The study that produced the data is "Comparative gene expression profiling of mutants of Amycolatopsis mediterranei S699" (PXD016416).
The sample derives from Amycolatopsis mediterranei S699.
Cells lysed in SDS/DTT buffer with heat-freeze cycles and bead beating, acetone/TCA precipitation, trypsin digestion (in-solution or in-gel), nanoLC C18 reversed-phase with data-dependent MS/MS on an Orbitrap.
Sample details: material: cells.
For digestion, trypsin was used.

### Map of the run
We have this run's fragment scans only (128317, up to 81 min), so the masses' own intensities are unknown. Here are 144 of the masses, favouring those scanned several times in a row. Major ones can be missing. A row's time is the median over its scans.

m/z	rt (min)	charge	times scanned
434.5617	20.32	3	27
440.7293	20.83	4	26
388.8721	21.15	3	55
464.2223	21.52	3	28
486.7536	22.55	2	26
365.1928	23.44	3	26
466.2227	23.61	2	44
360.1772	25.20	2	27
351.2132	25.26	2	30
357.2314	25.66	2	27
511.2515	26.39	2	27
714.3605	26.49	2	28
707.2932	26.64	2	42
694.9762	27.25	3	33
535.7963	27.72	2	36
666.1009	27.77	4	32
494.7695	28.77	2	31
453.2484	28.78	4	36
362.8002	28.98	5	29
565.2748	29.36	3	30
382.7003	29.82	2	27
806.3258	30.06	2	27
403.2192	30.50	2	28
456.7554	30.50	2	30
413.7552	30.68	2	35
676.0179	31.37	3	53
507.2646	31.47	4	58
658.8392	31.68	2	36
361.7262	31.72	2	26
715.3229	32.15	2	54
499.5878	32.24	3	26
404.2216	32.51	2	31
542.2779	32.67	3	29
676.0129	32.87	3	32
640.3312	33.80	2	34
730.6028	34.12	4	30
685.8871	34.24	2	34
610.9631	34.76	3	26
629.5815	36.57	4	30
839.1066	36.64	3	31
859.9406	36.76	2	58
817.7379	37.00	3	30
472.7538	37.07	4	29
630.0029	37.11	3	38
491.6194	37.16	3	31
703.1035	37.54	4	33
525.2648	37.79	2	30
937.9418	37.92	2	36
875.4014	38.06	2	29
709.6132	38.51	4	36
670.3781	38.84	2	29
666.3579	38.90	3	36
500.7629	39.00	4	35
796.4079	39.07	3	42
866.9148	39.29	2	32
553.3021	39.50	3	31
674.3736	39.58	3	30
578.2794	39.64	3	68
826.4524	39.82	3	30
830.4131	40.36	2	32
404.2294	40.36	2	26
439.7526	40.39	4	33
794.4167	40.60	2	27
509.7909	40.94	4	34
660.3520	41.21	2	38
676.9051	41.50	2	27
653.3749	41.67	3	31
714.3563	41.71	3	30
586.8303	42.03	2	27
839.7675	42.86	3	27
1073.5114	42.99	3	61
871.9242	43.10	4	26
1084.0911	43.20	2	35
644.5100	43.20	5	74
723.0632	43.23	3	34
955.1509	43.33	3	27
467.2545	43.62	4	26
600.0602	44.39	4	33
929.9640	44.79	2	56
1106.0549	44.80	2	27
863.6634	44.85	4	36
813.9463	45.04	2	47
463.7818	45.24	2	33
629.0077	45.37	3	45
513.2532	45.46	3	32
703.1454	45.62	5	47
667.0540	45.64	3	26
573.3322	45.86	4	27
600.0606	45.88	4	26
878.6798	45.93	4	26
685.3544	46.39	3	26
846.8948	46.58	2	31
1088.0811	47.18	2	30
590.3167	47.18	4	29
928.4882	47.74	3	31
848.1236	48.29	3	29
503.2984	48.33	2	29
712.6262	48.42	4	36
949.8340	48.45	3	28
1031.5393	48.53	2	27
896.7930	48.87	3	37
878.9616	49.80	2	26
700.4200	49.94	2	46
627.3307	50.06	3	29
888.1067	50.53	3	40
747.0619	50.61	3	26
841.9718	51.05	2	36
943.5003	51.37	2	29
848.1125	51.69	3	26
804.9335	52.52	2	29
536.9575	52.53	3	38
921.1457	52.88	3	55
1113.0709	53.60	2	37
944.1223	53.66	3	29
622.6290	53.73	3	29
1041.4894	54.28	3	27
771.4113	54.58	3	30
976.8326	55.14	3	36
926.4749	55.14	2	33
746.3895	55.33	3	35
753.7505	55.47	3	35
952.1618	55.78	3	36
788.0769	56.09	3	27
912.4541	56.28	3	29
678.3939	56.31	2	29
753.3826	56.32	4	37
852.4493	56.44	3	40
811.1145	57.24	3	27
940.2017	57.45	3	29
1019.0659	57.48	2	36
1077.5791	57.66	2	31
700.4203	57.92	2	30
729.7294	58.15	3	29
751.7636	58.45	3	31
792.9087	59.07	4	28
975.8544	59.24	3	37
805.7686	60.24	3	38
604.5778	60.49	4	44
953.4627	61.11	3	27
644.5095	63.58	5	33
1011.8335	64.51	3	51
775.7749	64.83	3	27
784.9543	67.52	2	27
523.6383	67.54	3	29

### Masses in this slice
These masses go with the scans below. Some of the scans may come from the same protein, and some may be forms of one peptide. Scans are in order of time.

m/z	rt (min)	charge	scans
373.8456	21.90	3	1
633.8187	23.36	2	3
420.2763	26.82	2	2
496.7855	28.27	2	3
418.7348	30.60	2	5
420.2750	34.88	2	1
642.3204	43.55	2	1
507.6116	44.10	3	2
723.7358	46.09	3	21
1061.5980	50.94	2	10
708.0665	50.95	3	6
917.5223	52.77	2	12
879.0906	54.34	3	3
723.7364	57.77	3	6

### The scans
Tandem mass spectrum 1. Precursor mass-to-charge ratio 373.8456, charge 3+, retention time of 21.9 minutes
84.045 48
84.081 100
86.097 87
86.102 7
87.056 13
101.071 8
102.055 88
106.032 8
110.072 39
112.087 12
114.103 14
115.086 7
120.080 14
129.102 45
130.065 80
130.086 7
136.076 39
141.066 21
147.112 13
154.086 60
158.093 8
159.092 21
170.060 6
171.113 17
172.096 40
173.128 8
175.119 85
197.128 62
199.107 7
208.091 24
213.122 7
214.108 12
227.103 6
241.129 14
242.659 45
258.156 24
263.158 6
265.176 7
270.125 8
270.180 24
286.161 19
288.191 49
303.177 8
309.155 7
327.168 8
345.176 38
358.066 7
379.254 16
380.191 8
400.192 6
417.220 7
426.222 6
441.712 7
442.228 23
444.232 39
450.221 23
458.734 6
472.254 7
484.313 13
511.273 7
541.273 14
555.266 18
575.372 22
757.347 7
Match: no peptide assigned

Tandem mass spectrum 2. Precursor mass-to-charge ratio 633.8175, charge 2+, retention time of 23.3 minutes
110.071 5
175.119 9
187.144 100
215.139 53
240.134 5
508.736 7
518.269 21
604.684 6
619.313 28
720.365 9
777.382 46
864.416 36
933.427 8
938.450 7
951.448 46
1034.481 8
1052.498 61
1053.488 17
Match: TLTSSGTTGAGASR, very strong
Protein: Acyl-protein synthetase (RAM_01080, A0A9R0U5N8)
Annotated peaks:
175.119	y1
187.144	a2
215.139	b2
518.269	y6
619.313	y7
720.365	y8
777.382	y9
864.416	y10
933.427	y11-H2O
951.448	y11
1034.481	y12-H2O
1052.498	y12

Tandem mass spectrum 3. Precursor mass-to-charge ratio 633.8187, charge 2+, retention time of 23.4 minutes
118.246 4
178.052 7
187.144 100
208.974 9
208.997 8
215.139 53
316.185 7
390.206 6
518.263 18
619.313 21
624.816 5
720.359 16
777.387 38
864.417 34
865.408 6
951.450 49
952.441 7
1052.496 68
Same precursor as scan 2 and at about the same time. The peaks in common include scan 2's b2, y6, y7, y8, y9, y10, y11 and y12.
Match: TLTSSGTTGAGASR, very strong
Protein: Acyl-protein synthetase (RAM_01080, A0A9R0U5N8)
Annotated peaks:
187.144	a2
215.139	b2
316.185	b3
390.206	y4
518.263	y6
619.313	y7
624.816	prec-H2O²⁺
720.359	y8
777.387	y9
864.417	y10
951.450	y11
1052.496	y12

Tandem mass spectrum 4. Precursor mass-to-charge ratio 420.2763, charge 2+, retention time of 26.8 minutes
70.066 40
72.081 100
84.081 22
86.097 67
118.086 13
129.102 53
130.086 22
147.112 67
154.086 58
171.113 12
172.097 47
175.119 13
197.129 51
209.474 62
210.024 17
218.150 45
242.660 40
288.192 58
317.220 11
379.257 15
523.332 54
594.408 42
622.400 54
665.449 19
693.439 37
Match: GRLPVVAK, strong
Protein: Pyruvate kinase (RAM_12555, A0A9R0NUS5)
Annotated peaks:
70.066	immonium P
72.081	immonium V
84.081	immonium K-NH3
86.097	immonium L/I
129.102	y1-H2O
130.086	y1-NH3
147.112	y1
171.113	internal VA
197.129	internal PV
218.150	y2
317.220	y3
523.332	b5
594.408	a6
622.400	b6
693.439	b7

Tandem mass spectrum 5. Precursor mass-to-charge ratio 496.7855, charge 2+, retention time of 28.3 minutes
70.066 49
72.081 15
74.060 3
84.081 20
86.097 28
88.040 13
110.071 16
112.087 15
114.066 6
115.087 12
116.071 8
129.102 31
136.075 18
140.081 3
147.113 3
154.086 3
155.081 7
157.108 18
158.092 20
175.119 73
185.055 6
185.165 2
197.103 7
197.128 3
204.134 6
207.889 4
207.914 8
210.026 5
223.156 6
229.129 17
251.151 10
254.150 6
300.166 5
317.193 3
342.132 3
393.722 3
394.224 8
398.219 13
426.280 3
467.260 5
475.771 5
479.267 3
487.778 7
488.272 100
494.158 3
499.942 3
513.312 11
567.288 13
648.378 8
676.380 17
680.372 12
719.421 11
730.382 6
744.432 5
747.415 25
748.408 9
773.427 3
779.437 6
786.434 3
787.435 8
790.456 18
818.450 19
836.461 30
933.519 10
Match: RGVISYAAR, very strong
Protein: Pyruvate kinase (RAM_12555, A0A9R0NUS5)
Annotated peaks:
72.081	immonium V
86.097	immonium L/I
112.087	immonium R-NH3
136.075	immonium Y
157.108	y1-H2O
158.092	y1-NH3
175.119	y1
197.103	b2-NH3
229.129	y2-NH3
300.166	y3-NH3
317.193	y3
426.280	b4
487.778	prec-H2O²⁺
488.272	prec-NH3²⁺
513.312	b5
567.288	y5
648.378	a6
676.380	b6
680.372	y6
719.421	a7
730.382	b7-NH3
747.415	b7
779.437	y7
790.456	a8
818.450	b8
836.461	y8

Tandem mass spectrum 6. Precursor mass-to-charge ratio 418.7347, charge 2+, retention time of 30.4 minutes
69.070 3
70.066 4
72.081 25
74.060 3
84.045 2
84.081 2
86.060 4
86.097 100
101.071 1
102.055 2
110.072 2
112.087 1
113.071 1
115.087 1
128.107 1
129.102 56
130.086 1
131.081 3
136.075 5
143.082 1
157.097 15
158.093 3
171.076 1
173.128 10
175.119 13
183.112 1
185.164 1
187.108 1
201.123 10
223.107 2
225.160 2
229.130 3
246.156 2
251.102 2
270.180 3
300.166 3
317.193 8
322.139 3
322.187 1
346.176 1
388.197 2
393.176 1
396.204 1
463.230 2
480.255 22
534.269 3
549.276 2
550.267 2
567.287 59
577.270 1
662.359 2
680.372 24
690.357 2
Compared with scan 5, the neutral mass is about 156.10 Da lighter. Shared peaks include that scan's y1, y3, y5 and y6. Shifted by that mass: scan 5's b4 to 270.180 (b3 here).
Match: GVISYAAR, very strong
Protein: Pyruvate kinase (RAM_12555, A0A9R0NUS5)
Annotated peaks:
72.081	immonium V
86.097	immonium L/I
112.087	immonium R-NH3
115.087	internal AA-CO
129.102	a2
136.075	immonium Y
143.082	internal AA
157.097	b2
158.093	y1-NH3
173.128	internal IS-CO
175.119	y1
183.112	internal IS-H2O
201.123	internal IS
223.107	internal SY-CO
229.130	y2-NH3
246.156	y2
251.102	internal SY
270.180	b3
300.166	y3-NH3
317.193	y3
322.139	internal SYA
393.176	internal SYAA
463.230	y4-NH3
480.255	y4
549.276	y5-H2O
567.287	y5
680.372	y6

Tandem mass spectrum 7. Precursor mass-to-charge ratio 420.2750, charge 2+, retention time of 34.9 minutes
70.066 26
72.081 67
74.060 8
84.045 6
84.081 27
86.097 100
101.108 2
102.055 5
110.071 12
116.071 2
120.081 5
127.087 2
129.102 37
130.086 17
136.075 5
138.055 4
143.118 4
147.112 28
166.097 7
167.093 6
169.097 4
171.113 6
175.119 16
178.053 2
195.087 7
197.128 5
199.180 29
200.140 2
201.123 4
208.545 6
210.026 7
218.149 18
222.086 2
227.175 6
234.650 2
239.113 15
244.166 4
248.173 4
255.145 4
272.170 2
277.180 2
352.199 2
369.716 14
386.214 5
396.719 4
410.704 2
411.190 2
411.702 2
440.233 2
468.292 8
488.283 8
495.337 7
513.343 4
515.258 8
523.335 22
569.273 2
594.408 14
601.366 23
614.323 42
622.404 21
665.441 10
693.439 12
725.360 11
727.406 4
The same precursor as scan 4, but 8 min later. Shared peaks include scan 4's b5, b6, b7, y1 and y2.
Match: GRLPVVAK, strong
Protein: Pyruvate kinase (RAM_12555, A0A9R0NUS5)
Annotated peaks:
70.066	immonium P
72.081	immonium V
84.081	immonium K-NH3
86.097	immonium L/I
101.108	immonium K
129.102	y1-H2O
130.086	y1-NH3
143.118	internal VA-CO
147.112	y1
171.113	internal VA
197.128	internal PV
200.140	y2-H2O
201.123	y2-NH3
218.149	y2
495.337	a5
513.343	y5
523.335	b5
594.408	a6
622.404	b6
665.441	a7
693.439	b7

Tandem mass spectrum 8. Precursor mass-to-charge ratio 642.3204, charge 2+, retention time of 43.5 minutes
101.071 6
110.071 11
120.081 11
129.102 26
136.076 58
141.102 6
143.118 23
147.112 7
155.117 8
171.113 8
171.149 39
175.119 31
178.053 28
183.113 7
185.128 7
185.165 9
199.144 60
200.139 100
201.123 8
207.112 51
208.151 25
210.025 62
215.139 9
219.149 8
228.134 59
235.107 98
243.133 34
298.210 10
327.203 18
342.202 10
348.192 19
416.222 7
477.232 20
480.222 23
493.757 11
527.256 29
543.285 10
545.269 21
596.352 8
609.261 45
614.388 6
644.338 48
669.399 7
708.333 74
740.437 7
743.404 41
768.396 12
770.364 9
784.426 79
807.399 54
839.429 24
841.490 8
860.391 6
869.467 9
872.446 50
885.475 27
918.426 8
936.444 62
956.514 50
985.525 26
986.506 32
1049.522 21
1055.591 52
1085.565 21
Match: YAIEVVETM[+15.9949]GR, very strong
Protein: Pyruvate kinase (RAM_12555, A0A9R0NUS5)
Annotated peaks:
136.076	immonium Y
175.119	y1
207.112	a2
235.107	b2
342.202	internal IEV
348.192	b3
416.222	y4-CH4SO
477.232	b4
480.222	y4
545.269	y5-CH4SO
609.261	y5
644.338	y6-CH4SO
708.333	y6
743.404	y7-CH4SO
807.399	y7
872.446	y8-CH4SO
918.426	y8-H2O
936.444	y8
985.525	y9-CH4SO
1049.522	y9

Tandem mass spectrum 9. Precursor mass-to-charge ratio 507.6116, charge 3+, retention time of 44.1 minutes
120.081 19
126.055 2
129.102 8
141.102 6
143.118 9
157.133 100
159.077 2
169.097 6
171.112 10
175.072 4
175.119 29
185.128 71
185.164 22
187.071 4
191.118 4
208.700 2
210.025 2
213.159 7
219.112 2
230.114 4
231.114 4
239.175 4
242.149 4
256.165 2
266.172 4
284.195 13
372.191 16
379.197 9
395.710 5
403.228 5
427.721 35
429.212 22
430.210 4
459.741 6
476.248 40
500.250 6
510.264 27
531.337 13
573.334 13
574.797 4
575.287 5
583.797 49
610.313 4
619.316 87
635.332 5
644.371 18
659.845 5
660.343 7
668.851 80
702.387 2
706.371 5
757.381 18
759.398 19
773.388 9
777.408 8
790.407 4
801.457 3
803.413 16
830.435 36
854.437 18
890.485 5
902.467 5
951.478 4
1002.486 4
Match: ALVAFTQSGDTVRR, very strong
Protein: Pyruvate kinase (RAM_12555, A0A9R0NUS5)
Annotated peaks:
120.081	immonium F
143.118	internal VA-CO
157.133	a2
171.112	internal VA
175.119	y1
185.128	b2
185.164	internal LV-CO
191.118	internal AF-CO
213.159	internal LV
219.112	internal AF
230.114	internal TQ
266.172	y4²⁺
284.195	b3
395.710	y7²⁺
459.741	y8²⁺
510.264	y9²⁺
531.337	y4
574.797	y10-H2O²⁺
575.287	y10-NH3²⁺
583.797	y10²⁺
610.313	y11-H2O²⁺
619.316	y11²⁺
659.845	y12-H2O²⁺
660.343	y12-NH3²⁺
668.851	y12²⁺
773.388	y7-NH3
790.407	y7
1002.486	y9-NH3

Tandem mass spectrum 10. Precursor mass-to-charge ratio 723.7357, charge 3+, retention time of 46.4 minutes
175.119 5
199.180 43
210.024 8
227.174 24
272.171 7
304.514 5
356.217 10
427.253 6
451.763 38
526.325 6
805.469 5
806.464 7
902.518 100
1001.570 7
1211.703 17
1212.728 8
Match: IIEAVETDSPIVPPLSHVPR, very strong
Protein: Pyruvate kinase (RAM_12555, A0A9R0NUS5)
Annotated peaks:
175.119	y1
199.180	a2
227.174	b2
272.171	y2
356.217	b3
427.253	b4
451.763	y8²⁺
526.325	b5
805.469	y7
902.518	y8
1001.570	y9
1211.703	y11

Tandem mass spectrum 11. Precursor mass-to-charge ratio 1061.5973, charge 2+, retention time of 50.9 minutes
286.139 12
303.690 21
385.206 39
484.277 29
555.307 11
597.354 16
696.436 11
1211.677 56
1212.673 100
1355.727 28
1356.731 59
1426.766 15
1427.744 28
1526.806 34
Match: GDLVVIVAGSPPGTVGSTNLIR, strong
Protein: Pyruvate kinase (RAM_12555, A0A9R0NUS5)
Annotated peaks:
286.139	b3
385.206	b4
484.277	b5
597.354	b6
696.436	b7
1211.677	y12
1355.727	y14
1426.766	y15

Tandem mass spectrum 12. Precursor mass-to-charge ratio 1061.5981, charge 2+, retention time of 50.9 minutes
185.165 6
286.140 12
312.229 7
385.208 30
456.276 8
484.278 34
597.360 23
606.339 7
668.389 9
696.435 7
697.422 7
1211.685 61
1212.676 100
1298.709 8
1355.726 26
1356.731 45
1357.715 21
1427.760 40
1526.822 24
The same precursor as scan 11 and at about the same time. Shared peaks include scan 11's b3, b4, b5, b6, b7, y12 and y14.
Match: GDLVVIVAGSPPGTVGSTNLIR, strong
Protein: Pyruvate kinase (RAM_12555, A0A9R0NUS5)
Annotated peaks:
286.140	b3
312.229	internal LVV
385.208	b4
484.278	b5
597.360	b6
606.339	y12²⁺
696.435	b7
1211.685	y12
1298.709	y13
1355.726	y14

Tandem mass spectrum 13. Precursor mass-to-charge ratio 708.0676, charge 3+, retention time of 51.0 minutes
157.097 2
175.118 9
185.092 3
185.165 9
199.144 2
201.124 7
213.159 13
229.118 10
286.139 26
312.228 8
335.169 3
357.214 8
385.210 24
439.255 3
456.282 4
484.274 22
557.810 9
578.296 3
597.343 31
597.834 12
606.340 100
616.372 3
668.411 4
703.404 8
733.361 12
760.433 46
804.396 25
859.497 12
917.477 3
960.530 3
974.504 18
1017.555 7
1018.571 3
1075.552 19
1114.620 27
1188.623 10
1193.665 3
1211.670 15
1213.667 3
The same neutral mass as scan 12, in a different charge state and at about the same time. Recurring here: that scan's b3, b4, b5, y12 and y12²⁺.
Match: GDLVVIVAGSPPGTVGSTNLIR, very strong
Protein: Pyruvate kinase (RAM_12555, A0A9R0NUS5)
Annotated peaks:
157.097	internal VG
175.118	y1
185.092	internal SP
185.165	internal LV-CO
199.144	internal VV
201.124	internal TV
213.159	internal LV
286.139	b3
312.228	internal LVV
357.214	a4
385.210	b4
456.282	a5
484.274	b5
557.810	y11²⁺
597.343	y12-H2O²⁺
597.834	y12-NH3²⁺
606.340	y12²⁺
616.372	y5
703.404	y6
760.433	y7
859.497	y8
960.530	y9
1017.555	y10
1114.620	y11
1193.665	y12-H2O
1211.670	y12
Likely also present: EVLTGIAGWVTDR, 2+, precursor 708.88. Ions: b2 229.118, y6 733.361, y7 804.396, y8 917.477, y9 974.504, y10 1075.552

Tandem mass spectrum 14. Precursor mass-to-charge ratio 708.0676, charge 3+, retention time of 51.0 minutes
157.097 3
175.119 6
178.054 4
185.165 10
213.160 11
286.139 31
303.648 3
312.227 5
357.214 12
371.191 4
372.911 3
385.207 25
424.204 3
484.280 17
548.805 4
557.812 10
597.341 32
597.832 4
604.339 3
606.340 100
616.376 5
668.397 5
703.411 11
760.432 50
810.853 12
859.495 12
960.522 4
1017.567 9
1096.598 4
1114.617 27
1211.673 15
The same precursor as scan 13 and at about the same time. Shared peaks include scan 13's y6, y7, y8, y10, y11, y11²⁺, y12 and y12²⁺.
Match: GDLVVIVAGSPPGTVGSTNLIR, very strong
Protein: Pyruvate kinase (RAM_12555, A0A9R0NUS5)
Annotated peaks:
157.097	internal VG
175.119	y1
185.165	internal LV-CO
213.160	internal LV
286.139	b3
312.227	internal LVV
357.214	a4
385.207	b4
484.280	b5
548.805	y11-H2O²⁺
557.812	y11²⁺
597.341	y12-H2O²⁺
597.832	y12-NH3²⁺
606.340	y12²⁺
616.376	y5
703.411	y6
760.432	y7
859.495	y8
1017.567	y10
1096.598	y11-H2O
1114.617	y11
1211.673	y12

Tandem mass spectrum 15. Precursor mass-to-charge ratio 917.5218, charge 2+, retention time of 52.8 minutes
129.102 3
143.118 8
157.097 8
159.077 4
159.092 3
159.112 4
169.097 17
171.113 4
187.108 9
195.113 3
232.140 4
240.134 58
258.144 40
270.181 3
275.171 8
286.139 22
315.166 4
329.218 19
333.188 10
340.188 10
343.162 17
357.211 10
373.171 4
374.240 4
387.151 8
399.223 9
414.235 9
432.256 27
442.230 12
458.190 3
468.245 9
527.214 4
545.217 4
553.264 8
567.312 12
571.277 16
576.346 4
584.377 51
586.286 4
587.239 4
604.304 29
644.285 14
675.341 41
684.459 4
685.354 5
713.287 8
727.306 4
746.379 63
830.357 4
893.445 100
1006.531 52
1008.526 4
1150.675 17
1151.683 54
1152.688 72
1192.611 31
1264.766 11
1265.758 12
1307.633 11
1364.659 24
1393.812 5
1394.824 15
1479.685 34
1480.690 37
Match: GDLGVELPLEQVPLVQK, very strong
Protein: Pyruvate kinase (RAM_12555, A0A9R0NUS5)
Annotated peaks:
129.102	y1-H2O
258.144	a3
275.171	y2
286.139	b3
315.166	a4
343.162	b4
357.211	y3-NH3
374.240	y3
414.235	a5
442.230	b5
553.264	b6-H2O
571.277	b6
584.377	y5
1150.675	y10

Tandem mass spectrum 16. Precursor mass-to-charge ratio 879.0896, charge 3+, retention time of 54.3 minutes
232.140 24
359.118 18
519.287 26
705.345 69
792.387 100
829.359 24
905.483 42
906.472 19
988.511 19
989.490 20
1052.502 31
Match: AEASDVANAVLDGADALM[+15.9949]LSGETSVGR, strong
Protein: Pyruvate kinase (RAM_12555, A0A9R0NUS5)
Annotated peaks:
232.140	y2
359.118	internal DGAD
519.287	y5
705.345	y7
792.387	y8
829.359	b9
905.483	y9
1052.502	y10

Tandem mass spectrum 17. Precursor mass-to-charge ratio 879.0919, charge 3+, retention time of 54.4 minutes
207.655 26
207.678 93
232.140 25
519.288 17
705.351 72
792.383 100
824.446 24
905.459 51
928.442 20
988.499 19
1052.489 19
The same precursor as scan 16 and at about the same time. Recurring here: that scan's y2, y5, y7 and y8.
Match: AEASDVANAVLDGADALM[+15.9949]LSGETSVGR, strong
Protein: Pyruvate kinase (RAM_12555, A0A9R0NUS5)
Annotated peaks:
232.140	y2
519.288	y5
705.351	y7
792.383	y8
905.459	y9
928.442	b10
988.499	y10-CH4SO

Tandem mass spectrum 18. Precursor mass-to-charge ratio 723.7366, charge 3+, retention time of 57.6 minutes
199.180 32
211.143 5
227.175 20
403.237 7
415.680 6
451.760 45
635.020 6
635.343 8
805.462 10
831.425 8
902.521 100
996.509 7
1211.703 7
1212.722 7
The same precursor as scan 10, but 11 min later. Recurring here: scan 10's b2, y7, y8, y8²⁺ and y11.
Match: IIEAVETDSPIVPPLSHVPR, weak
Protein: Pyruvate kinase (RAM_12555, A0A9R0NUS5), if the peptide is right
Annotated peaks:
199.180	a2
211.143	internal PI
227.175	b2
403.237	y7²⁺
451.760	y8²⁺
805.462	y7
902.521	y8
1211.703	y11

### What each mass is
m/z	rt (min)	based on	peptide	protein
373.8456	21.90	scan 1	not assigned	-
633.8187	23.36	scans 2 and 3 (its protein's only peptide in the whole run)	TLTSSGTTGAGASR	Acyl-protein synthetase (A0A9R0U5N8) (rests on one peptide)
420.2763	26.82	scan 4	GRLPVVAK	Pyruvate kinase (A0A9R0NUS5)
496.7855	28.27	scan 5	RGVISYAAR	Pyruvate kinase (A0A9R0NUS5)
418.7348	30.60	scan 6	GVISYAAR	Pyruvate kinase (A0A9R0NUS5)
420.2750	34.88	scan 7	GRLPVVAK	Pyruvate kinase (A0A9R0NUS5)
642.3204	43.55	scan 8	YAIEVVETM[+15.9949]GR	Pyruvate kinase (A0A9R0NUS5)
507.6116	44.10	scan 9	ALVAFTQSGDTVRR	Pyruvate kinase (A0A9R0NUS5)
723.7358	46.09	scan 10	IIEAVETDSPIVPPLSHVPR	Pyruvate kinase (A0A9R0NUS5)
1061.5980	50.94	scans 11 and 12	GDLVVIVAGSPPGTVGSTNLIR	Pyruvate kinase (A0A9R0NUS5)
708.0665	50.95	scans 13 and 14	GDLVVIVAGSPPGTVGSTNLIR	Pyruvate kinase (A0A9R0NUS5)
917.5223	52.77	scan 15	GDLGVELPLEQVPLVQK	Pyruvate kinase (A0A9R0NUS5)
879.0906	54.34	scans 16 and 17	AEASDVANAVLDGADALM[+15.9949]LSGETSVGR	Pyruvate kinase (A0A9R0NUS5)
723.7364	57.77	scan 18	IIEAVETDSPIVPPLSHVPR (uncertain)	Pyruvate kinase (A0A9R0NUS5), if the peptide is right

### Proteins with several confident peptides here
- Scans 4, 5, 6, 7, 8, 9, 10, 11, 12, 13, 14, 15, 16 and 17: 9 peptides of Pyruvate kinase (RAM_12555, A0A9R0NUS5). These scans cover residues 212-219, 244-260, 292-349, 352-360, 370-383 and 443-464 of its 474 residues. Scan 18 may belong here too.